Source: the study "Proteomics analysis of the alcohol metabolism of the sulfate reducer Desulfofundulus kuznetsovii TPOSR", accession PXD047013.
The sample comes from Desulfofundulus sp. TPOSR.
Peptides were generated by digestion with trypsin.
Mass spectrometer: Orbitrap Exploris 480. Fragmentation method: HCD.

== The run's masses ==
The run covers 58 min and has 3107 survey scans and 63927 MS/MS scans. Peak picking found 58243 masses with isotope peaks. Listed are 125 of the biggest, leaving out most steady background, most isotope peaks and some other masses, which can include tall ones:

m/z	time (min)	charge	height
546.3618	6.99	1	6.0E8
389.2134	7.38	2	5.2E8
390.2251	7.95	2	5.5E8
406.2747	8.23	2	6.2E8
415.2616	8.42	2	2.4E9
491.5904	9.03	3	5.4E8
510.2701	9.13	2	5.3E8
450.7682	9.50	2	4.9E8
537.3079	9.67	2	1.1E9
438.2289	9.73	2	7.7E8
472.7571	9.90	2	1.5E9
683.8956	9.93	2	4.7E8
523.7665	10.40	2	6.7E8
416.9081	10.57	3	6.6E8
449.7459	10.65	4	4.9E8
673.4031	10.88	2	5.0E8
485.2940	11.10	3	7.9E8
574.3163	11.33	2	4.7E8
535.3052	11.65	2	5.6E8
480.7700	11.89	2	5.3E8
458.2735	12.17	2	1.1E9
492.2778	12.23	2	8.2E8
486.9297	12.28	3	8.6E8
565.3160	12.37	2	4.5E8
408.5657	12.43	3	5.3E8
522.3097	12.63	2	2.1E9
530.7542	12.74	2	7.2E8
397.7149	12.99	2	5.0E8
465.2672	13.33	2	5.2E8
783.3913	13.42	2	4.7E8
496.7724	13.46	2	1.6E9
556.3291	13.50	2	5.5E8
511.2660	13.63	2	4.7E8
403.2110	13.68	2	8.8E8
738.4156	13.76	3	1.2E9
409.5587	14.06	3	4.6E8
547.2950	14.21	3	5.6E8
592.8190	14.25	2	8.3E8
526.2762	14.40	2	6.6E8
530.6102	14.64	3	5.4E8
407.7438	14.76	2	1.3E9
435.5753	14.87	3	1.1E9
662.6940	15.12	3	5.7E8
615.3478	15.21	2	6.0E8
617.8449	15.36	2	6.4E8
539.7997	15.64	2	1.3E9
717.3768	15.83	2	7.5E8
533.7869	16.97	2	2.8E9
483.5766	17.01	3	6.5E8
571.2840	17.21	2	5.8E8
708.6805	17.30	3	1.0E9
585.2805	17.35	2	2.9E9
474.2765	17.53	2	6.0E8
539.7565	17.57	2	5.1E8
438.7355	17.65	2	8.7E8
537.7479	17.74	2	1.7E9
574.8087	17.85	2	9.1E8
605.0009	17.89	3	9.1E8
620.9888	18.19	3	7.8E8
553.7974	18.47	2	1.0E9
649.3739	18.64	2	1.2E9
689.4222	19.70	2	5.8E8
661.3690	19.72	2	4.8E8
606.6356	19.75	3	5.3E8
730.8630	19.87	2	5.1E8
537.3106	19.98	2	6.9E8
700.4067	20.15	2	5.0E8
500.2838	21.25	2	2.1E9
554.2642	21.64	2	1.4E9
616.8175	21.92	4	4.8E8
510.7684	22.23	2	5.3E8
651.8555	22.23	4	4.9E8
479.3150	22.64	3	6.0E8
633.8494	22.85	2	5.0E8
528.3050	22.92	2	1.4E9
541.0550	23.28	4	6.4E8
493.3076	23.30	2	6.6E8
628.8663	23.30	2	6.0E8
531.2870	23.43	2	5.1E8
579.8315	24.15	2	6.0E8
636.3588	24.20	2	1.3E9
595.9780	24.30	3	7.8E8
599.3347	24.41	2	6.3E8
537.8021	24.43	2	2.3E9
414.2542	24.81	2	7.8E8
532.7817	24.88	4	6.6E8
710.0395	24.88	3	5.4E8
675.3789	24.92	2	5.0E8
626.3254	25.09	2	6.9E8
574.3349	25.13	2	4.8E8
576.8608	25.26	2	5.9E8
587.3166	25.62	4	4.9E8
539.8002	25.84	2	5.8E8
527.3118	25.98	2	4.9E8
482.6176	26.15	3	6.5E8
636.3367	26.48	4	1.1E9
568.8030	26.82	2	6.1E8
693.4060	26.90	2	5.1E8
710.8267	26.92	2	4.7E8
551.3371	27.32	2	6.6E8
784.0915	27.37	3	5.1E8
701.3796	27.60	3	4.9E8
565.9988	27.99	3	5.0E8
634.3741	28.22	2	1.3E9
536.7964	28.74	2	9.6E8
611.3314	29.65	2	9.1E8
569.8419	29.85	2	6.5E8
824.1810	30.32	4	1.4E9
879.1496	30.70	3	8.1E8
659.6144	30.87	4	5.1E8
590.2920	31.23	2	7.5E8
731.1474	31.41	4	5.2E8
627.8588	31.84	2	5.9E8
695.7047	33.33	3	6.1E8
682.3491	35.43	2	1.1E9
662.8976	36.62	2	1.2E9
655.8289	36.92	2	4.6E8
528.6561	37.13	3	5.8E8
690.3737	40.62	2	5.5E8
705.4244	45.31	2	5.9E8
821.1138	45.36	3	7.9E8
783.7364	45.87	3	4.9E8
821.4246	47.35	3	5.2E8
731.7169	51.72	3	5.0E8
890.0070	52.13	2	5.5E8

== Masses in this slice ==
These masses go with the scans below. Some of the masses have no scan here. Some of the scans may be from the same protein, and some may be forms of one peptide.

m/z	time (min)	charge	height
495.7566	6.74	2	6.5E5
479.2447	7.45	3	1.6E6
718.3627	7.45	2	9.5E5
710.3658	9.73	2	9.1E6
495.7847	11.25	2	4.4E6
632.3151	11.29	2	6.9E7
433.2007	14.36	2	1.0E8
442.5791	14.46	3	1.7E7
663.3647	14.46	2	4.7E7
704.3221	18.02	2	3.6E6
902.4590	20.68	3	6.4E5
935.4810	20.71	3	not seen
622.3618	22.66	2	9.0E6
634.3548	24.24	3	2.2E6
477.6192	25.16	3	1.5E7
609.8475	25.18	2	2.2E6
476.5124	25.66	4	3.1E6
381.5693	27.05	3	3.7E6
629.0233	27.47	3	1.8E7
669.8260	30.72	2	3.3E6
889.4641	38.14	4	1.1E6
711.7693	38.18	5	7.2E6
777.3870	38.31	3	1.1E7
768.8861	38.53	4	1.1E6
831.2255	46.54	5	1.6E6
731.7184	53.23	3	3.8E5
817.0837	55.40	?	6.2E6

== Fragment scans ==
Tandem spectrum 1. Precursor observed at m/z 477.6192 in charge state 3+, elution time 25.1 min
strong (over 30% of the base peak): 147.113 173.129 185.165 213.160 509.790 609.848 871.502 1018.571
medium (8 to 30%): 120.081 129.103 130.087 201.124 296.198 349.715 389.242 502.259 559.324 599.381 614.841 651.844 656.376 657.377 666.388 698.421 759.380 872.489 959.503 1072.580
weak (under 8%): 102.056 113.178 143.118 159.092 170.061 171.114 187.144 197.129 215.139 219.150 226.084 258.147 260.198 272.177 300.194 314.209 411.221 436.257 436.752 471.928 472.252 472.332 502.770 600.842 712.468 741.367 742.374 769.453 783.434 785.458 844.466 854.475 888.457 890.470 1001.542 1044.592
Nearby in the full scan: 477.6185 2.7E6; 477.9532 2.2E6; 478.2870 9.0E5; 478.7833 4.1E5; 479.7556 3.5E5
Call: VLTVFGTRPEAIK [very strong, 99%]
Fragment matches: y1 at 147.113; y2 at 260.198; y8 at 871.502; y8²⁺ at 436.257; y9 at 1018.571; y9²⁺ at 509.790; y10²⁺ at 559.324; y11²⁺ at 609.848; y12²⁺ at 666.388; b2 at 213.160; b3 at 314.209; y1-H2O at 129.103; y1-NH3 at 130.087; y8-NH3 at 854.475; y9-NH3 at 1001.542; y11-H2O²⁺ at 600.842; b3-H2O at 296.198; a2 at 185.165; internal TV-CO at 173.129; internal LT-CO at 187.144; internal LT-H2O at 197.129; internal TV at 201.124; internal LT at 215.139; imm(E) at 102.056; imm(F) at 120.081

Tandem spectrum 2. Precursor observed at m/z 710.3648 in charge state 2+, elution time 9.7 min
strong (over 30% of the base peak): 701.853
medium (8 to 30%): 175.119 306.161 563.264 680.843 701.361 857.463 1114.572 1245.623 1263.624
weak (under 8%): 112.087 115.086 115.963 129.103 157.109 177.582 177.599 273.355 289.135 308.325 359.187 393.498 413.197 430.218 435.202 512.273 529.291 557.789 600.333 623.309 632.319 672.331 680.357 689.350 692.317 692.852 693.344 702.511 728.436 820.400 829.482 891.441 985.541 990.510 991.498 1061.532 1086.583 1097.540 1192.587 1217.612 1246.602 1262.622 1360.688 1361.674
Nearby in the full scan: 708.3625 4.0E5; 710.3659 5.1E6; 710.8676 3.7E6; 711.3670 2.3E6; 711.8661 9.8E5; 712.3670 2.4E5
Call: RAMAVAKEQEMR [very strong, 99%]
Fragment matches: y1 at 175.119; y2 at 306.161; y3 at 435.202; y4 at 563.264; y6 at 820.400; y7 at 891.441; y8 at 990.510; y9 at 1061.532; y10 at 1192.587; y11 at 1263.624; y11²⁺ at 632.319; b3 at 359.187; b4 at 430.218; b5 at 529.291; b6 at 600.333; b7 at 728.436; b8 at 857.463; b9 at 985.541; b10 at 1114.572; b10²⁺ at 557.789; b11 at 1245.623; b11²⁺ at 623.309; y1-H2O at 157.109; y2-NH3 at 289.135; y11-NH3 at 1246.602; b4-NH3 at 413.197; b5-NH3 at 512.273; b10-NH3 at 1097.540; a10 at 1086.583; a11 at 1217.612; prec-H2O²⁺ at 701.361; prec-NH3²⁺ at 701.853; imm(R-NH3) at 112.087

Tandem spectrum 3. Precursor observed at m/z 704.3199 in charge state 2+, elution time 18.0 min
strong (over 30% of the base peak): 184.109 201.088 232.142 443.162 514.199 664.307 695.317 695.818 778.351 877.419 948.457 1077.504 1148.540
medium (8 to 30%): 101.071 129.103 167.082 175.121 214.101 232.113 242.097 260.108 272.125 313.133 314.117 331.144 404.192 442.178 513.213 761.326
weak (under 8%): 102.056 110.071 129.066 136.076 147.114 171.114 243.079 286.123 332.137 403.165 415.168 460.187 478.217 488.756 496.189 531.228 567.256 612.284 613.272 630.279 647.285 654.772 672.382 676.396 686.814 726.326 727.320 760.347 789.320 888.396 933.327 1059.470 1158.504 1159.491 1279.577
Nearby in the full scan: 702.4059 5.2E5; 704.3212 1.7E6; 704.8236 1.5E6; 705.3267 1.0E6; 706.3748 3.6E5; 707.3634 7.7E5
Call: QMAEAVNPYGDGR [very strong, 99%]
Fragment matches: y1 at 175.121; y2 at 232.142; y4 at 404.192; y5 at 567.256; y6 at 664.307; y7 at 778.351; y8 at 877.419; y9 at 948.457; y10 at 1077.504; y11 at 1148.540; y12 at 1279.577; b2 at 260.108; b3 at 331.144; b4 at 460.187; b5 at 531.228; y6-NH3 at 647.285; y7-H2O at 760.347; y7-NH3 at 761.326; b2-H2O at 242.097; b2-NH3 at 243.079; b3-H2O at 313.133; b3-NH3 at 314.117; b4-H2O at 442.178; b4-NH3 at 443.162; b5-H2O at 513.213; b5-NH3 at 514.199; b6-H2O at 612.284; b6-NH3 at 613.272; b7-H2O at 726.326; b7-NH3 at 727.320; b11-H2O at 1158.504; b11-NH3 at 1159.491; a1 at 101.071; a2 at 232.113; prec-H2O²⁺ at 695.317; prec-NH3²⁺ at 695.818; internal AV at 171.114; internal AE at 201.088; internal AEA at 272.125; internal MAEA at 403.165; imm(E) at 102.056; imm(Y) at 136.076

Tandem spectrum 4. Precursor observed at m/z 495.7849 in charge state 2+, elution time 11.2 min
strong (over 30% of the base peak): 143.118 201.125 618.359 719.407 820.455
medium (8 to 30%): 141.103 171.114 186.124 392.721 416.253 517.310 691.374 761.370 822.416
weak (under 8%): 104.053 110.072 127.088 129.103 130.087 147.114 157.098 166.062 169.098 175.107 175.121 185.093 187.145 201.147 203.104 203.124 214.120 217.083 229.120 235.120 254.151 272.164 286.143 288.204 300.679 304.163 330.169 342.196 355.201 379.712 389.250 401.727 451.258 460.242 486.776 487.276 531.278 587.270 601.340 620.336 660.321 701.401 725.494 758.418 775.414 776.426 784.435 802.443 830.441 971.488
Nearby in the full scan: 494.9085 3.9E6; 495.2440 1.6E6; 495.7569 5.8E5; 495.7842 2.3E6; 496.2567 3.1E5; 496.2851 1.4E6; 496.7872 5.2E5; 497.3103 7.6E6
Call: AVTTTQTLR [very strong, 99%]
Fragment matches: y1 at 175.121; y2 at 288.204; y3 at 389.250; y4 at 517.310; y5 at 618.359; y6 at 719.407; y7 at 820.455; b2 at 171.114; b3 at 272.164; y5-H2O²⁺ at 300.679; y6-H2O at 701.401; y7-H2O at 802.443; y7-H2O²⁺ at 401.727; y8-H2O²⁺ at 451.258; b3-H2O at 254.151; b4-H2O at 355.201; a2 at 143.118; prec-H2O²⁺ at 486.776; prec-NH3²⁺ at 487.276; internal TT-CO at 175.107; internal TT-H2O at 185.093; internal VT at 201.125; internal TT at 203.104

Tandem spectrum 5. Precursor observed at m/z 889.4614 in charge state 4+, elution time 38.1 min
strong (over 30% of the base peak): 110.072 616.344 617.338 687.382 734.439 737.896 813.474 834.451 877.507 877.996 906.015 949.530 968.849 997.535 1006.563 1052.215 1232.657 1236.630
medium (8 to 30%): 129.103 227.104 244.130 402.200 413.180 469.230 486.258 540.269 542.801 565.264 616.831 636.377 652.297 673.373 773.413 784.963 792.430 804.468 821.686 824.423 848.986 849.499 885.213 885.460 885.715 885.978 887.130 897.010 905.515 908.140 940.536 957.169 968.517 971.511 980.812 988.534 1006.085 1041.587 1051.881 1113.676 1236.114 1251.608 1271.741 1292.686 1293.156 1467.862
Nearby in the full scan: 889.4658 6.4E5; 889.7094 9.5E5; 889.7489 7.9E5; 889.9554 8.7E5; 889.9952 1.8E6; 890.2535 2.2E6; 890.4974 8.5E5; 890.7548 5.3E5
Call: TGDKYSPFPEEINRHLTAVVTDLHFAPTATAR [strong, 90%]
Fragment matches: y6 at 616.344; y7 at 687.382; y8 at 834.451; y9 at 971.511; y9²⁺ at 486.258; y10²⁺ at 542.801; y26³⁺ at 968.517; y28³⁺ at 1051.881; b4 at 402.200; b5 at 565.264; b6 at 652.297; b22²⁺ at 1236.114; b22³⁺ at 824.423; internal ATA at 244.130; internal PEEI at 469.230; imm(H) at 110.072; y26³⁺ isotope at 968.849; y28³⁺ isotope at 1052.215
Likely also present: LIAEVHEITPELEALSGGAGTPVGTGGIVTKLQAAR (4+, m/z 889.74): b7 at 792.430; b8 at 905.515; b9 at 1006.563; y11 at 1113.676; b11 at 1232.657; y13 at 1271.741; y15 at 1467.862

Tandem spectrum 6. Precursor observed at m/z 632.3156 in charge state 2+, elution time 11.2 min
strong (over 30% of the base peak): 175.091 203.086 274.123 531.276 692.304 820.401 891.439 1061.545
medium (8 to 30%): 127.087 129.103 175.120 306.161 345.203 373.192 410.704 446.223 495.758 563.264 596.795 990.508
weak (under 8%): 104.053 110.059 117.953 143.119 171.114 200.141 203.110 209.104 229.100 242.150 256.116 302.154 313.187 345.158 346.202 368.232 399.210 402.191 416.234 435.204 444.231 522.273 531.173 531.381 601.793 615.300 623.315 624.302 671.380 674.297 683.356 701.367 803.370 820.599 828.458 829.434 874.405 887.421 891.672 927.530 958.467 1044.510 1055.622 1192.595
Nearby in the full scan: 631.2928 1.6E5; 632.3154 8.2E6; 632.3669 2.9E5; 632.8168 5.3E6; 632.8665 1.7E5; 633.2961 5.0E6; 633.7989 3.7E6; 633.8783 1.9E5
Against scan 2, the neutral mass is about 156.10 Da lighter. Recurring here: that scan's y2, y3, y4, y6, y7, y8, y9 and y10. Moved by the same mass: scan 2's b3 to 203.086 (b2 here), b4 to 274.123 (b3 here), b5 to 373.192 (b4 here), b6 to 444.231 (b5 here), b8 to 701.367 (b7 here).
Call: AMAVAKEQEMR [very strong, 99%]
Fragment matches: y1 at 175.120; y2 at 306.161; y3 at 435.204; y4 at 563.264; y5 at 692.304; y6 at 820.401; y6²⁺ at 410.704; y7 at 891.439; y7²⁺ at 446.223; y8 at 990.508; y8²⁺ at 495.758; y9 at 1061.545; y9²⁺ at 531.276; y10 at 1192.595; y10²⁺ at 596.795; b2 at 203.086; b3 at 274.123; b4 at 373.192; b5 at 444.231; b7 at 701.367; b8 at 829.434; b9 at 958.467; y5-H2O at 674.297; y6-NH3 at 803.370; y6-NH3²⁺ at 402.191; y7-NH3 at 874.405; y9-NH3 at 1044.510; y9-H2O²⁺ at 522.273; b7-H2O at 683.356; a2 at 175.091; a5 at 416.234; prec-H2O²⁺ at 623.315; internal AV-CO at 143.119; internal AV at 171.114; internal AK at 200.141; internal AVA at 242.150; internal MAV at 302.154; imm(M) at 104.053

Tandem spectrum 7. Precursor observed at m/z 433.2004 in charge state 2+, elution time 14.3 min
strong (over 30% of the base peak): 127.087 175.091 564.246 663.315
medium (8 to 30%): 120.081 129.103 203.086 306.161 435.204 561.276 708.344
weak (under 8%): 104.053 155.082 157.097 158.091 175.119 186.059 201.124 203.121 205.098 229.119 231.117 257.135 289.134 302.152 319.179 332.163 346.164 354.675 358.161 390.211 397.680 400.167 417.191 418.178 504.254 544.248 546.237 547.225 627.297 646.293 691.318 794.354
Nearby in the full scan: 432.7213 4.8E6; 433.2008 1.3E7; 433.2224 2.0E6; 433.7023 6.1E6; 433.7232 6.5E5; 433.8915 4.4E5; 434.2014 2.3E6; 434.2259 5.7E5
Call: AMVEEMR [very strong, 99%]
Fragment matches: y1 at 175.119; y2 at 306.161; y3 at 435.204; y4 at 564.246; y5 at 663.315; y5²⁺ at 332.163; y6 at 794.354; y6²⁺ at 397.680; b2 at 203.086; b3 at 302.152; y1-NH3 at 158.091; y2-NH3 at 289.134; y3-H2O at 417.191; y3-NH3 at 418.178; y4-H2O at 546.237; y4-NH3 at 547.225; y5-NH3 at 646.293; a2 at 175.091; internal VE-CO at 201.124; internal MV-CO at 203.121; internal VE at 229.119; internal MV at 231.117; internal VEE at 358.161; imm(M) at 104.053

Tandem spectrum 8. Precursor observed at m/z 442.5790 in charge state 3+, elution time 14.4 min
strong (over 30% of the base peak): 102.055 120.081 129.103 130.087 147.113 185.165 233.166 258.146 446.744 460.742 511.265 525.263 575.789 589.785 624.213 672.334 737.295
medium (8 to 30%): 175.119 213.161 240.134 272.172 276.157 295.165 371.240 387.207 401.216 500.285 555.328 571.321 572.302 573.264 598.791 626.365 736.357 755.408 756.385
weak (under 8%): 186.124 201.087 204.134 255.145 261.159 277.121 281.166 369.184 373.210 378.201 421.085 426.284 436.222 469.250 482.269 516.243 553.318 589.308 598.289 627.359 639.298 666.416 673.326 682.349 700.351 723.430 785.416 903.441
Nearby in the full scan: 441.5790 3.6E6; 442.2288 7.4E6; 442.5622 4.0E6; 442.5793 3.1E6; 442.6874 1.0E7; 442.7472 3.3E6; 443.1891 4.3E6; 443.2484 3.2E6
Call: ARVVEAEAEVPR [strong, 90%]
Fragment matches: y1 at 175.119; y2 at 272.172; y3 at 371.240; y3²⁺ at 186.124; y4 at 500.285; y5 at 571.321; b4 at 426.284; b5 at 555.328; b6 at 626.365; b7 at 755.408; y2-NH3 at 255.145; y4-H2O at 482.269; y5-H2O at 553.318; y6-H2O at 682.349; imm(E) at 102.055

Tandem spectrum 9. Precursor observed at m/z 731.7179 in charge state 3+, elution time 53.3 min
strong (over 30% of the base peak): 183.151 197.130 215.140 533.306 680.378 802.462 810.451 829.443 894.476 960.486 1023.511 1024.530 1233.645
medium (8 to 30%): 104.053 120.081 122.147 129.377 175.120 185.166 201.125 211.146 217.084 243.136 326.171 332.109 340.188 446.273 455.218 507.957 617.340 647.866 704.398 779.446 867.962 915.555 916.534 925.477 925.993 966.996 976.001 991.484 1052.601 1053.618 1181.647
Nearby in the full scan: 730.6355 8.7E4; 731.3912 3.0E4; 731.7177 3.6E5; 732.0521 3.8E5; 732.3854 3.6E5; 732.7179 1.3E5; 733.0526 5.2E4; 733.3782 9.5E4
Call: ELTDDPDILEHIANVLMVR [very strong, 99%]
Fragment matches: y1 at 175.120; y7 at 802.462; y8 at 915.555; y9 at 1052.601; y10 at 1181.647; y11²⁺ at 647.866; y12²⁺ at 704.398; y14²⁺ at 810.451; y15²⁺ at 867.962; y16²⁺ at 925.477; y17²⁺ at 976.001; b2 at 243.136; b17²⁺ at 960.486; y17-H2O²⁺ at 966.996; b3-H2O at 326.171; a2 at 215.140; internal TD at 217.084; internal TDD at 332.109; imm(M) at 104.053
Likely also present: DIDKPFLMPIEDVFSITGR (3+, m/z 731.72): y4 at 446.273; y5 at 533.306; y6 at 680.378; y7 at 779.446; b7 at 829.443; y9 at 1023.511; y11 at 1233.645

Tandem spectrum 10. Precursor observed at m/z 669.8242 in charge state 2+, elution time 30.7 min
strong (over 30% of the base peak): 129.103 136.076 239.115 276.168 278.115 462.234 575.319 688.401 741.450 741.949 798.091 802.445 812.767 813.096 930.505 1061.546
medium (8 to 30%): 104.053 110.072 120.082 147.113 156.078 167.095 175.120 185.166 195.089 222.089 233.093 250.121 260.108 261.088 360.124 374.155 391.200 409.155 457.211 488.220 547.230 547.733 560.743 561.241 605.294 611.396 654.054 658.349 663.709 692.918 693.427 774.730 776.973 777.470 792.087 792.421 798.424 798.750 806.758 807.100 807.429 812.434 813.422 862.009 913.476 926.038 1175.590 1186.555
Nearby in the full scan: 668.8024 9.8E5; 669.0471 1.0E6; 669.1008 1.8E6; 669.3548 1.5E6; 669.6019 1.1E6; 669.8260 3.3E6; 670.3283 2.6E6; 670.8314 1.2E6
Call: YNMQNLLADTR [strong, 90%]
Fragment matches: y1 at 175.120; y2 at 276.168; y3 at 391.200; y4 at 462.234; y5 at 575.319; y6 at 688.401; y7 at 802.445; y8 at 930.505; y9 at 1061.546; y10 at 1175.590; b2 at 278.115; b3 at 409.155; y8-NH3 at 913.476; b2-NH3 at 261.088; a2 at 250.121; internal MQ at 260.108; imm(M) at 104.053; imm(Y) at 136.076

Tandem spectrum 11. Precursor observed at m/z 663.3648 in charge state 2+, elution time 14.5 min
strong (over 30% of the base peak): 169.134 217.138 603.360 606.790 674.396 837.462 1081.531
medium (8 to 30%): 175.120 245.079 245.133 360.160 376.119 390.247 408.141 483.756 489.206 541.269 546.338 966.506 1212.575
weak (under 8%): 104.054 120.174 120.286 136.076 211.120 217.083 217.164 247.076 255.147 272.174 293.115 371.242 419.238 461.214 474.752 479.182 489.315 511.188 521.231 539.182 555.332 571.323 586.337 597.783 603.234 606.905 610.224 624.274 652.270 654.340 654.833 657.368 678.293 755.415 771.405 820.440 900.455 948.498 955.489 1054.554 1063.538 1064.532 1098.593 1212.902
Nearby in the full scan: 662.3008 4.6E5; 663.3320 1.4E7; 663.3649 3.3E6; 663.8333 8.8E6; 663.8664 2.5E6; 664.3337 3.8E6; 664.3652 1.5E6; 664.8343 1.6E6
The same neutral mass as scan 8, in a different charge state and at about the same time. Recurring here: that scan's b5, b7, y1, y2, y3 and y5.
Call: ARVVEAEAEVPR [very strong, 99%]
Fragment matches: y1 at 175.120; y2 at 272.174; y3 at 371.242; y5 at 571.323; y7 at 771.405; y8 at 900.455; y10 at 1098.593; b5 at 555.332; b7 at 755.415; b9 at 955.489; b10 at 1054.554; y2-NH3 at 255.147; b2-NH3 at 211.120

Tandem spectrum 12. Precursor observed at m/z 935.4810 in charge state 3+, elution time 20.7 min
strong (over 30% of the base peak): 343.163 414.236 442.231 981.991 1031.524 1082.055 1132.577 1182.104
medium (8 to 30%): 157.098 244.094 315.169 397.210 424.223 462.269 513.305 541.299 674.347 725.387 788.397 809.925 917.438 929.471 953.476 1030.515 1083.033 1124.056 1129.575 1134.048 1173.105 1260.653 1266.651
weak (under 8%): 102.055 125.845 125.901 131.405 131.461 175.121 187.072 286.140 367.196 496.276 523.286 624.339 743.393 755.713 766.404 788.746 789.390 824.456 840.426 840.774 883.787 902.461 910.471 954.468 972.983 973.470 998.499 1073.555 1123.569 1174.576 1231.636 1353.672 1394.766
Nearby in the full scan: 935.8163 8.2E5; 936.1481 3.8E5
Call: VGEGVVTTVGSAESHKHVLENPDSISR [very strong, 99%]
Fragment matches: y1 at 175.121; y4 at 462.269; y6 at 674.347; y7 at 788.397; y8 at 917.438; y9 at 1030.515; y10 at 1129.575; y11 at 1266.651; y12 at 1394.766; y13²⁺ at 766.404; y14²⁺ at 809.925; y17²⁺ at 953.476; y18²⁺ at 981.991; y19²⁺ at 1031.524; y20²⁺ at 1082.055; y21²⁺ at 1132.577; y22²⁺ at 1182.104; y23²⁺ at 1231.636; y26³⁺ at 902.461; b2 at 157.098; b3 at 286.140; b4 at 343.163; b5 at 442.231; b6 at 541.299; b8 at 743.393; y18-H2O²⁺ at 972.983; y18-NH3²⁺ at 973.470; y21-H2O²⁺ at 1123.569; y21-NH3²⁺ at 1124.056; y22-H2O²⁺ at 1173.105; b5-H2O at 424.223; b6-H2O at 523.286; b7-H2O at 624.339; b8-H2O at 725.387; b9-H2O at 824.456; a4 at 315.169; a5 at 414.236; a6 at 513.305; prec-H2O³⁺ at 929.471; internal GE at 187.072; internal EN at 244.094; imm(E) at 102.055

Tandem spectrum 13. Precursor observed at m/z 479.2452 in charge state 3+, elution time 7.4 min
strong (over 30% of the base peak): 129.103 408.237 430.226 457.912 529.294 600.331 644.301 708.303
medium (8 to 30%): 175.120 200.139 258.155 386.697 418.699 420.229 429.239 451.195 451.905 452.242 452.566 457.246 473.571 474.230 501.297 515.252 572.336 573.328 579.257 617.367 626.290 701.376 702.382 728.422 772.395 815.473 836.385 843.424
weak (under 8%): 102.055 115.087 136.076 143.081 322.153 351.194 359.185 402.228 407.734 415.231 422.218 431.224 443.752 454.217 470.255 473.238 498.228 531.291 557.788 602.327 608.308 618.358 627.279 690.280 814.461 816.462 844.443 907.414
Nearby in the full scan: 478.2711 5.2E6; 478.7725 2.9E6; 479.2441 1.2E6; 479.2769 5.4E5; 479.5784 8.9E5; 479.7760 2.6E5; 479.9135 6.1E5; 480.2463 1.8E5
Compared with scan 2, the neutral mass is about 16.00 Da heavier. Recurring here: scan 2's b3, b4, b5, b6, b7, b10²⁺ and y1. Moved by the same mass: that scan's y2 to 322.153, y3 to 451.195, y4 to 579.257, y6 to 836.385.
Call: RAMAVAKEQEM[Oxidation]R [very strong, 99%]
Fragment matches: y1 at 175.120; y2 at 322.153; y3 at 451.195; y4 at 579.257; y5 at 708.303; y6 at 836.385; y6²⁺ at 418.699; y7 at 907.414; y7²⁺ at 454.217; b3 at 359.185; b4 at 430.226; b5 at 529.294; b6 at 600.331; b7 at 728.422; b8²⁺ at 429.239; b10²⁺ at 557.788; y2-CH4SO at 258.155; y5-CH4SO at 644.301; y5-H2O at 690.280; y6-CH4SO at 772.395; y7-CH4SO²⁺ at 422.218; b8-H2O²⁺ at 420.229; a4 at 402.228; a5 at 501.297; a6 at 572.336; prec-CH4SO³⁺ at 457.912; prec-H2O³⁺ at 473.238; prec-NH3³⁺ at 473.571; imm(E) at 102.055

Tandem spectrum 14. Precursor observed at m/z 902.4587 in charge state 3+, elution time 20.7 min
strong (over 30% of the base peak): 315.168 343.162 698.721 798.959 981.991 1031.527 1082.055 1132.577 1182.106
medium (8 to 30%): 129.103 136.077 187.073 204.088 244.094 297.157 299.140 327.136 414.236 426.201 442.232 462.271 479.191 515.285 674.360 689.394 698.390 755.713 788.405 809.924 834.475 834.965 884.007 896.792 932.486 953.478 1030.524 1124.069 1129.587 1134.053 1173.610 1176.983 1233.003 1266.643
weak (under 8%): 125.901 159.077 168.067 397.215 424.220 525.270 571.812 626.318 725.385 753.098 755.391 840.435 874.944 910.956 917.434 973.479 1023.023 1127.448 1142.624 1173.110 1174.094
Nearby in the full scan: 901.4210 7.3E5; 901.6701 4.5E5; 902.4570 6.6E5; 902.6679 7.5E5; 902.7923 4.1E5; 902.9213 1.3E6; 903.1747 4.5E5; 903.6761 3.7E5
Relative to scan 12, this peptide measures about 99.07 Da lighter. The peaks in common include scan 12's y11, y14²⁺, y17²⁺, y18²⁺, y19²⁺, y20²⁺, y21²⁺ and y22²⁺. Moved by the same mass: that scan's b3 to 187.073 (b2 here), b4 to 244.094 (b3 here), b5 to 343.162 (b4 here), b6 to 442.232 (b5 here).
Call: GEGVVTTVGSAESHKHVLENPDSISR [very strong, 99%]
Fragment matches: y4 at 462.271; y6 at 674.360; y7 at 788.405; y8 at 917.434; y9 at 1030.524; y10 at 1129.587; y11 at 1266.643; y14²⁺ at 809.924; y17²⁺ at 953.478; y18²⁺ at 981.991; y19²⁺ at 1031.527; y20²⁺ at 1082.055; y21²⁺ at 1132.577; y22²⁺ at 1182.106; y24³⁺ at 840.435; b2 at 187.073; b3 at 244.094; b4 at 343.162; b5 at 442.232; y18-NH3²⁺ at 973.479; y19-NH3²⁺ at 1023.023; y21-NH3²⁺ at 1124.069; y22-H2O²⁺ at 1173.110; y22-NH3²⁺ at 1173.610; b5-H2O at 424.220; b6-H2O at 525.270; b7-H2O at 626.318; b8-H2O at 725.385; a2 at 159.077; a4 at 315.168; a5 at 414.236; prec-NH3³⁺ at 896.792

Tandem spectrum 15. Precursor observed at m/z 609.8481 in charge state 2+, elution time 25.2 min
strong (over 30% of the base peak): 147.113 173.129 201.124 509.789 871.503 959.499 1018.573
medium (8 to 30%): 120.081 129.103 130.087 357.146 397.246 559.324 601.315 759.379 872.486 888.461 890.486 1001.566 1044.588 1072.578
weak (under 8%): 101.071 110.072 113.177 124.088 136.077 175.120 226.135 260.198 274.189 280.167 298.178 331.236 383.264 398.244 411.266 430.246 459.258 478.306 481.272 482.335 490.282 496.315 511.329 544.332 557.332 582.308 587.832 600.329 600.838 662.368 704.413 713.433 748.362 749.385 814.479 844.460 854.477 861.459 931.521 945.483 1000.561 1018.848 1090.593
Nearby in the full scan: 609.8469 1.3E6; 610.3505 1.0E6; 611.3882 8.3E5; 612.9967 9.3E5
Relative to scan 1, this peptide measures about 212.15 Da lighter. The two peak together, so the shorter may have broken off the longer in the ion source. The peaks in common include that scan's y1, y2, y8, y9, y9²⁺ and y10²⁺.
Call: TVFGTRPEAIK [very strong, 99%]
Fragment matches: y1 at 147.113; y2 at 260.198; y3 at 331.236; y5 at 557.332; y6 at 713.433; y7 at 814.479; y8 at 871.503; y9 at 1018.573; y9²⁺ at 509.789; y10²⁺ at 559.324; b2 at 201.124; b6 at 662.368; b8 at 888.461; b9 at 959.499; b10 at 1072.578; y1-H2O at 129.103; y1-NH3 at 130.087; y8-NH3 at 854.477; y9-H2O at 1000.561; a2 at 173.129; a10 at 1044.588; prec-H2O²⁺ at 600.838; imm(F) at 120.081

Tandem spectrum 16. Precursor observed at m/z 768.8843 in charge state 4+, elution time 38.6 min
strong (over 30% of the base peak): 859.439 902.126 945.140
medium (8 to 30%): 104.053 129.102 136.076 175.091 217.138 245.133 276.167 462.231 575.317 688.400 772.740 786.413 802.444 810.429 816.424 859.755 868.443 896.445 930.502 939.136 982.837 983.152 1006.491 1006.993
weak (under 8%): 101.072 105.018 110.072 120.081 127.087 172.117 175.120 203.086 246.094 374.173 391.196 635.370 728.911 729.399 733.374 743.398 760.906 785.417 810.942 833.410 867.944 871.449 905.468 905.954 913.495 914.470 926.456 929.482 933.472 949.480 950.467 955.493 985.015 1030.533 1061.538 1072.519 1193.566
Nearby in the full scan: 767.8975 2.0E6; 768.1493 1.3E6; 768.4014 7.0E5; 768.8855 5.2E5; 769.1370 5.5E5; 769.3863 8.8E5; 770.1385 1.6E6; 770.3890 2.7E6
Compared with scan 10, this peptide measures about 1733.87 Da heavier. The peaks in common include scan 10's y2, y3, y4, y5, y6, y7, y8 and y9.
Call: AMAEALRQGKLGVMDYYNMQNLLADTR [very strong, 99%]
Fragment matches: y1 at 175.120; y2 at 276.167; y3 at 391.196; y4 at 462.231; y5 at 575.317; y6 at 688.400; y7 at 802.444; y8 at 930.502; y9 at 1061.538; b2 at 203.086; b7 at 743.398; b8 at 871.449; b15²⁺ at 786.413; b16²⁺ at 867.944; b17²⁺ at 949.480; b18²⁺ at 1006.491; b22³⁺ at 833.410; y3-NH3 at 374.173; y7-NH3 at 785.417; b16-NH3²⁺ at 859.439; a2 at 175.091; imm(Q) at 101.072; imm(M) at 104.053; imm(Y) at 136.076; b16²⁺ isotope at 868.443; b18²⁺ isotope at 1006.993

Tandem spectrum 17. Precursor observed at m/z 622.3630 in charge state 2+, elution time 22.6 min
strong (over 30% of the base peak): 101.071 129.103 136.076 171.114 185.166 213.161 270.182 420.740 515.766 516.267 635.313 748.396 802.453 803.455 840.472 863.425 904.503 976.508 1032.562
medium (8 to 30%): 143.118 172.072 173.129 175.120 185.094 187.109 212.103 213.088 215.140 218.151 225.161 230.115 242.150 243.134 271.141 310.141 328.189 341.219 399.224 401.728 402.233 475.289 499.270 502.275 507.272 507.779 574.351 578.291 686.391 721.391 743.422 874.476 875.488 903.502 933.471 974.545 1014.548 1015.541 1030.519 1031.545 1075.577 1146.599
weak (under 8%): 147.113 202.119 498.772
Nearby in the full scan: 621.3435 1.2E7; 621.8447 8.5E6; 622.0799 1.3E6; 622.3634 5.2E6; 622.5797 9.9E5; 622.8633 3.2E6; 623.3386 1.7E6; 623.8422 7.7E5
Call: VIQTPMVSAVAK [very strong, 99%]
Fragment matches: y1 at 147.113; y2 at 218.151; y5 at 475.289; y6 at 574.351; y8 at 802.453; y8²⁺ at 401.728; y9 at 903.502; y10 at 1031.545; b2 at 213.161; b3 at 341.219; y1-H2O at 129.103; y10-H2O²⁺ at 507.272; a2 at 185.166; imm(Q) at 101.071

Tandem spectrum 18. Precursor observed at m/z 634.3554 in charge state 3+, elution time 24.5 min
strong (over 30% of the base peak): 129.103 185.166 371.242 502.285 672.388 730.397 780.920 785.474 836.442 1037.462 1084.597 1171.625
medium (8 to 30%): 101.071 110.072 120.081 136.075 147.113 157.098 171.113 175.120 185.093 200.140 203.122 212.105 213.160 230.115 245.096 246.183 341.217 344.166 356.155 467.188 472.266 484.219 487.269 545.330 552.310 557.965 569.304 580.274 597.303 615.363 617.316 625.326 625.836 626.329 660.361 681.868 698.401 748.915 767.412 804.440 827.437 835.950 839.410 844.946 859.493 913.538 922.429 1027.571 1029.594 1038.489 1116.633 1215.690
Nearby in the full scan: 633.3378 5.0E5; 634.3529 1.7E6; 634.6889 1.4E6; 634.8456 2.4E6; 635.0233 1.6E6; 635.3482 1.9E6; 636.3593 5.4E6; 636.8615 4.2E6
Relative to scan 17, this peptide measures about 657.33 Da heavier. The peaks in common include scan 17's b2, b3 and y1. Shifted by that mass, divided by the ion's charge: that scan's y8²⁺ to 730.397 (y14²⁺ here).
Call: VIQTPM[Oxidation]VSAVAKDGIEVK [very strong, 99%]
Fragment matches: y1 at 147.113; y2 at 246.183; y5 at 545.330; y6 at 660.361; y8 at 859.493; y10 at 1029.594; y11 at 1116.633; y12 at 1215.690; y13²⁺ at 681.868; y14²⁺ at 730.397; y15²⁺ at 780.920; y16²⁺ at 844.946; b2 at 213.160; b3 at 341.217; y1-H2O at 129.103; y14-CH4SO²⁺ at 698.401; y15-CH4SO²⁺ at 748.915; y16-H2O²⁺ at 835.950; y16-NH3²⁺ at 836.442; b7-H2O at 767.412; a2 at 185.166; internal PM[Oxidation]V at 344.166; imm(Q) at 101.071

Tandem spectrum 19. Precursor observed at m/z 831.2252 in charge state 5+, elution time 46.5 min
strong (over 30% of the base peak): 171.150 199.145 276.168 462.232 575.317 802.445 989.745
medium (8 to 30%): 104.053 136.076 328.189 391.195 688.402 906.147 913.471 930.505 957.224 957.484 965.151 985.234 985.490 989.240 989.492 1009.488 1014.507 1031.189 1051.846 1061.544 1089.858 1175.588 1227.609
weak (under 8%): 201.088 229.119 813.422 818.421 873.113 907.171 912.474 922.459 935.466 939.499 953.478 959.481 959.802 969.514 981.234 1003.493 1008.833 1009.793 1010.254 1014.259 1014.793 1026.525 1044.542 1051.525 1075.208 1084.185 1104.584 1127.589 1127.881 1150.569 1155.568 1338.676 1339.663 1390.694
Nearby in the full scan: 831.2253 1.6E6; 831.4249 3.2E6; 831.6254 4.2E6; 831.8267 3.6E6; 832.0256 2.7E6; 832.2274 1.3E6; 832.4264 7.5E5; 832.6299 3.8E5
Relative to scan 16, this peptide measures about 1079.58 Da heavier. The peaks in common include scan 16's y2, y3, y4, y5, y6, y7, y8 and y9.
Call: VVEAEAEVPRAMAEALRQGKLGVMDYYNMQNLLADTR [strong, 90%]
Fragment matches: y2 at 276.168; y3 at 391.195; y4 at 462.232; y5 at 575.317; y6 at 688.402; y7 at 802.445; y8 at 930.505; y9 at 1061.544; y10 at 1175.588; y25³⁺ at 957.484; b2 at 199.145; b3 at 328.189; b28³⁺ at 1031.189; b31³⁺ at 1155.568; y8-NH3 at 913.471; a2 at 171.150; internal EA at 201.088; internal VE at 229.119; imm(M) at 104.053; imm(Y) at 136.076

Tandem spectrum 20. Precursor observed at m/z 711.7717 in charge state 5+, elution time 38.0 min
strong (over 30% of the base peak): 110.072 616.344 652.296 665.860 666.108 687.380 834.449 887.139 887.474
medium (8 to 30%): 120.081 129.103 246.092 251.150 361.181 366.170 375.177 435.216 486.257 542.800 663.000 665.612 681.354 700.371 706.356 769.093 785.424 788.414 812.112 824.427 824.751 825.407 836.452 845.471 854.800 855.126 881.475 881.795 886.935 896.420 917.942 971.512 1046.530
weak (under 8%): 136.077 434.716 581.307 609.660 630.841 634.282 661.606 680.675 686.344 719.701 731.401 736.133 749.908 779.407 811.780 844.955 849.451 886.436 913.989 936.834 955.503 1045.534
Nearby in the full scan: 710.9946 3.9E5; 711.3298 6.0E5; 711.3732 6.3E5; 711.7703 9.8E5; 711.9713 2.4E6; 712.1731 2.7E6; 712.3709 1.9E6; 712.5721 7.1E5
The same neutral mass as scan 5, at another charge and at about the same time. The peaks in common include that scan's b6, y6, y7, y8, y9, y9²⁺ and y10²⁺.
Call: TGDKYSPFPEEINRHLTAVVTDLHFAPTATAR [strong, 90%]
Fragment matches: y6 at 616.344; y7 at 687.380; y8 at 834.449; y9 at 971.512; y9²⁺ at 486.257; y10²⁺ at 542.800; y13²⁺ at 700.371; y14²⁺ at 749.908; y15²⁺ at 785.424; y22³⁺ at 811.780; y24³⁺ at 887.139; b6 at 652.296; b7²⁺ at 375.177; b8 at 896.420; b15²⁺ at 886.436; b18³⁺ at 686.344; b28³⁺ at 1046.530; b6-H2O at 634.282; b7-H2O²⁺ at 366.170; internal HL at 251.150; imm(H) at 110.072; imm(F) at 120.081; imm(Y) at 136.077; y22³⁺ isotope at 812.112; b15²⁺ isotope at 886.935; y24³⁺ isotope at 887.474

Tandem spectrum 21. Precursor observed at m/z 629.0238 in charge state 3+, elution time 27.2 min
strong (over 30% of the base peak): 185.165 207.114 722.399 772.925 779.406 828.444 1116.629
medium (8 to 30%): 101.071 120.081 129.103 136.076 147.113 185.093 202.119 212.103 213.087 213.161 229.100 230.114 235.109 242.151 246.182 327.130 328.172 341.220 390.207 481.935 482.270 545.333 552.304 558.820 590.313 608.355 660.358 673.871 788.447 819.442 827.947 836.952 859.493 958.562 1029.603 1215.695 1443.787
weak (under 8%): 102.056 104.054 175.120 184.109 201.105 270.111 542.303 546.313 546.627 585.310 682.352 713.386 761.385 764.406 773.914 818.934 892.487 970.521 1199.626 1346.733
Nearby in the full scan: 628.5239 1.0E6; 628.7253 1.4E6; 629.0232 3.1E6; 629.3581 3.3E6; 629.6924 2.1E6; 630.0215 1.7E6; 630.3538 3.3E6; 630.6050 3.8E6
Against scan 18, this peptide measures about 15.99 Da lighter. Recurring here: scan 18's y1, y2, y5, y6, y8, y10, y11 and y12. Shifted by that mass, divided by the ion's charge: that scan's y13²⁺ to 673.871, y14²⁺ to 722.399, y15²⁺ to 772.925, y16²⁺ to 836.952.
Call: VIQTPMVSAVAKDGIEVK [very strong, 99%]
Fragment matches: y1 at 147.113; y2 at 246.182; y5 at 545.333; y6 at 660.358; y7 at 788.447; y8 at 859.493; y9 at 958.562; y10 at 1029.603; y11 at 1116.629; y11²⁺ at 558.820; y12 at 1215.695; y12²⁺ at 608.355; y13 at 1346.733; y13²⁺ at 673.871; y14 at 1443.787; y14²⁺ at 722.399; y15²⁺ at 772.925; y16²⁺ at 836.952; b2 at 213.161; b3 at 341.220; y1-H2O at 129.103; y14-H2O²⁺ at 713.386; y15-NH3²⁺ at 764.406; y16-H2O²⁺ at 827.947; y16-NH3²⁺ at 828.444; a2 at 185.165; internal PM-CO at 201.105; internal QT-CO at 202.119; internal QT-H2O at 212.103; internal PM at 229.100; internal QT at 230.114; internal IQ at 242.151; internal PMV at 328.172; internal PMVSAV at 585.310; imm(Q) at 101.071; imm(E) at 102.056; imm(M) at 104.054

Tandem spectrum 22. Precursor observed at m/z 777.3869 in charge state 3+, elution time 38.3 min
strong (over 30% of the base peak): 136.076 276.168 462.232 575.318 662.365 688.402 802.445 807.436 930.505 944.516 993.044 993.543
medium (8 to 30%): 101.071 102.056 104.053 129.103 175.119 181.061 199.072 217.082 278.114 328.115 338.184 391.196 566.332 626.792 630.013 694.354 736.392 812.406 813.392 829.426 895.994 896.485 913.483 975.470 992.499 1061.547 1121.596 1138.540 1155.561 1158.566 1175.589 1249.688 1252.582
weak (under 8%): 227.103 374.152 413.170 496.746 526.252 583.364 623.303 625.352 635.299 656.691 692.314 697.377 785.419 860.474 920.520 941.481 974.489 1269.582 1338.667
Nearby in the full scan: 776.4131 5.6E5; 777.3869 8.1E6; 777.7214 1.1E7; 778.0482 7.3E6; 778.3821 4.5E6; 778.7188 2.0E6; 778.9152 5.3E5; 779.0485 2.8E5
Compared with scan 16, this peptide measures about 742.37 Da lighter. Recurring here: scan 16's y2, y3, y4, y5, y6, y7, y8 and y9. Shifted by that mass, divided by the ion's charge: scan 16's b18²⁺ to 635.299 (b11²⁺ here).
Call: QGKLGVMDYYNMQNLLADTR [very strong, 99%]
Fragment matches: y1 at 175.119; y2 at 276.168; y3 at 391.196; y4 at 462.232; y5 at 575.318; y6 at 688.402; y7 at 802.445; y8 at 930.505; y9 at 1061.547; y10 at 1175.589; b6 at 583.364; b8 at 829.426; b9 at 992.499; b9²⁺ at 496.746; b10 at 1155.561; b11²⁺ at 635.299; y7-NH3 at 785.419; y8-NH3 at 913.483; y10-NH3 at 1158.566; b6-NH3 at 566.332; b7-NH3 at 697.377; b8-NH3 at 812.406; b9-H2O at 974.489; b9-NH3 at 975.470; b10-NH3 at 1138.540; b11-NH3 at 1252.582; b11-NH3²⁺ at 626.792; b12-NH3²⁺ at 692.314; a1 at 101.071; internal YN at 278.114; internal NMQ at 374.152; imm(M) at 104.053; imm(Y) at 136.076
Likely also present: ESEPPADEIIKSNILNLEYR (3+, m/z 777.40): b2 at 217.082; y2 at 338.184; y5 at 694.354; y6 at 807.436; y7 at 920.520; y9 at 1121.596; y10 at 1249.688

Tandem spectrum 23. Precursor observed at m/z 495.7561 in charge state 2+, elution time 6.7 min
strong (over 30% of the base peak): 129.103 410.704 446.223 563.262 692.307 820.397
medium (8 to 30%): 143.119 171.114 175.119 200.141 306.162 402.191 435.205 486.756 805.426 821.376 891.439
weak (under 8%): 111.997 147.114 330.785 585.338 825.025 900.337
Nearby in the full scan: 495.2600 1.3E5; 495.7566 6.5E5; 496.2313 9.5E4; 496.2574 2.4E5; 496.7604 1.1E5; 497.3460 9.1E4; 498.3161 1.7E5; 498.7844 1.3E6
Against scan 6, the neutral mass is about 273.12 Da lighter. Recurring here: scan 6's y2, y3, y4, y5, y6, y6²⁺, y7 and y7²⁺. Shifted by that mass: that scan's b5 to 171.114 (b2 here).
Call: VAKEQEMR [very strong, 99%]
Fragment matches: y1 at 175.119; y2 at 306.162; y3 at 435.205; y4 at 563.262; y5 at 692.307; y6 at 820.397; y6²⁺ at 410.704; y7 at 891.439; y7²⁺ at 446.223; b2 at 171.114; y6-NH3²⁺ at 402.191; a2 at 143.119; prec-H2O²⁺ at 486.756; internal AK at 200.141

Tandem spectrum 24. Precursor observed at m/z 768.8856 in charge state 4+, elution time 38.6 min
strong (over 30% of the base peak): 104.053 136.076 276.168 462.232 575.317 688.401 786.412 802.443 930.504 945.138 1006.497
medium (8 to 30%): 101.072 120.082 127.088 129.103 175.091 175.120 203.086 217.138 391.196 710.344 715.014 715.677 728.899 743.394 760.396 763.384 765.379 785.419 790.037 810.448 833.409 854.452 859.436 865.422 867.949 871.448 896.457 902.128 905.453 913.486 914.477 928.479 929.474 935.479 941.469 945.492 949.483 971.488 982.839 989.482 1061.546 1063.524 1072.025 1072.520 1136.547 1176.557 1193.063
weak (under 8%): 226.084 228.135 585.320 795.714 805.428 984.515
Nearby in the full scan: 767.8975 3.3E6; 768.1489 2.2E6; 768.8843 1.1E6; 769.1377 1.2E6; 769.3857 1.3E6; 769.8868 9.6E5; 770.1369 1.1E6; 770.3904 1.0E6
Same precursor as scan 16 and at about the same time. Recurring here: scan 16's y2, y3, y4, y5, y6, y7, y8 and y9.
Call: AMAEALRQGKLGVMDYYNMQNLLADTR [very strong, 99%]
Fragment matches: y1 at 175.120; y2 at 276.168; y3 at 391.196; y4 at 462.232; y5 at 575.317; y6 at 688.401; y7 at 802.443; y8 at 930.504; y9 at 1061.546; b2 at 203.086; b7 at 743.394; b8 at 871.448; b9 at 928.479; b14²⁺ at 728.899; b15²⁺ at 786.412; b16²⁺ at 867.949; b17²⁺ at 949.483; b18²⁺ at 1006.497; b19²⁺ at 1072.025; b19³⁺ at 715.014; b21²⁺ at 1193.063; b21³⁺ at 795.714; b22³⁺ at 833.409; y7-NH3 at 785.419; y8-NH3 at 913.486; b16-NH3²⁺ at 859.436; a2 at 175.091; internal NL at 228.135; imm(Q) at 101.072; imm(M) at 104.053; imm(Y) at 136.076; b9 isotope at 929.474; b19²⁺ isotope at 1072.520

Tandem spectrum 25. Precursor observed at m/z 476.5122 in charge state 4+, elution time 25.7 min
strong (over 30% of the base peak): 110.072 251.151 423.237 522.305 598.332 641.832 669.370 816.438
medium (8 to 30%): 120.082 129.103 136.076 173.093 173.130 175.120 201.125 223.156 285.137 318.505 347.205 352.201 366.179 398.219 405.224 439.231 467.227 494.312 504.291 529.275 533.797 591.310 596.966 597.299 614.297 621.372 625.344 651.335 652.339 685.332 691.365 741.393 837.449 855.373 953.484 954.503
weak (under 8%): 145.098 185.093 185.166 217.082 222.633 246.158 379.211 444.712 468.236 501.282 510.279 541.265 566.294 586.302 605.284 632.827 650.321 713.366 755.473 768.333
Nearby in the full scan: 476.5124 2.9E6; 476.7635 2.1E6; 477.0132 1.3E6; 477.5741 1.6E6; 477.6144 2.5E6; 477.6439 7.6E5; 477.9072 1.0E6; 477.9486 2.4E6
Call: HLTAVVTDLHFAPT[Dehydrated]ATAR [strong, 85%]
Fragment matches: y1 at 175.120; y2 at 246.158; y3 at 347.205; y5 at 501.282; y6 at 598.332; y7 at 669.370; y8 at 816.438; y9³⁺ at 318.505; y10²⁺ at 533.797; y11²⁺ at 591.310; y12²⁺ at 641.832; y13²⁺ at 691.365; b2 at 251.151; b3 at 352.201; b4 at 423.237; b5 at 522.305; b6 at 621.372; b8 at 837.449; y7-NH3 at 652.339; y12-H2O²⁺ at 632.827; b4-H2O at 405.224; b5-H2O at 504.291; a2 at 223.156; a5 at 494.312; internal TA-CO at 145.098; internal TA at 173.093; internal VT-CO at 173.130; internal VT at 201.125; internal TD at 217.082; internal HF at 285.137; internal DLH at 366.179; internal LHF at 398.219; internal TDLH at 467.227; imm(H) at 110.072; imm(F) at 120.082

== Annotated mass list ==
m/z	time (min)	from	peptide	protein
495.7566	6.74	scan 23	VAKEQEMR	floA
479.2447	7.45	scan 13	RAMAVAKEQEM[Oxidation]R	floA
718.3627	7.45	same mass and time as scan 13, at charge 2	RAMAVAKEQEM[Oxidation]R	floA
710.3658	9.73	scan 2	RAMAVAKEQEMR	floA
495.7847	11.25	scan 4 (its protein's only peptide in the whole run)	AVTTTQTLR	DUF2922 domain-containing protein (A0A1M6I1Y4) (rests on one peptide)
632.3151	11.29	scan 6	AMAVAKEQEMR	floA
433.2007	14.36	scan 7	AMVEEMR	floA
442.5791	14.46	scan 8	ARVVEAEAEVPR	floA
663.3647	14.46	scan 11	ARVVEAEAEVPR	floA
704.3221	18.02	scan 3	QMAEAVNPYGDGR	UDP-N-acetylglucosamine 2-epimerase (non-hydrolyzing) (A0A1M6HN96)
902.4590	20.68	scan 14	GEGVVTTVGSAESHKHVLENPDSISR	floA
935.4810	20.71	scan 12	VGEGVVTTVGSAESHKHVLENPDSISR	floA
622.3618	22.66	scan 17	VIQTPMVSAVAK	floA
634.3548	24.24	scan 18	VIQTPM[Oxidation]VSAVAKDGIEVK	floA
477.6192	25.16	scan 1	VLTVFGTRPEAIK	UDP-N-acetylglucosamine 2-epimerase (non-hydrolyzing) (A0A1M6HN96)
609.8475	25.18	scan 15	TVFGTRPEAIK	UDP-N-acetylglucosamine 2-epimerase (non-hydrolyzing) (A0A1M6HN96)
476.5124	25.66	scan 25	HLTAVVTDLHFAPT[Dehydrated]ATAR	UDP-N-acetylglucosamine 2-epimerase (non-hydrolyzing) (A0A1M6HN96)
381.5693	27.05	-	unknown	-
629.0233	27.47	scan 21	VIQTPMVSAVAKDGIEVK	floA
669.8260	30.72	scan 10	YNMQNLLADTR	floA
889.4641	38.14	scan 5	TGDKYSPFPEEINRHLTAVVTDLHFAPTATAR	UDP-N-acetylglucosamine 2-epimerase (non-hydrolyzing) (A0A1M6HN96)
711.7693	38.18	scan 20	TGDKYSPFPEEINRHLTAVVTDLHFAPTATAR	UDP-N-acetylglucosamine 2-epimerase (non-hydrolyzing) (A0A1M6HN96)
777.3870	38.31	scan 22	QGKLGVMDYYNMQNLLADTR	floA
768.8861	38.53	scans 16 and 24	AMAEALRQGKLGVMDYYNMQNLLADTR	floA
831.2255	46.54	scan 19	VVEAEAEVPRAMAEALRQGKLGVMDYYNMQNLLADTR	floA
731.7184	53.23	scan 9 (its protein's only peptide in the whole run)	ELTDDPDILEHIANVLMVR	Acetoin utilization protein AcuA (A0A1M6CIT2) (rests on one peptide)
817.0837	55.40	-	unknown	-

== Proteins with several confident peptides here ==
- Scans 1, 3, 5, 15, 20 and 25: 5 peptides of UDP-N-acetylglucosamine 2-epimerase (non-hydrolyzing) (SAMN02745219_02058, A0A1M6HN96, Desulfofundulus thermosubterraneus). These scans cover residues 4-16, 124-155 and 345-357 of its 381 residues.
- Scans 2, 6, 7, 8, 10, 11, 12, 13, 14, 16, 17, 18, 19, 21, 22, 23 and 24: 13 peptides of Flotillin-like protein FloA (floA, A0A1M6AAI3, Desulfofundulus thermosubterraneus). These scans cover residues 133-150, 177-203 and 256-313 of its 338 residues.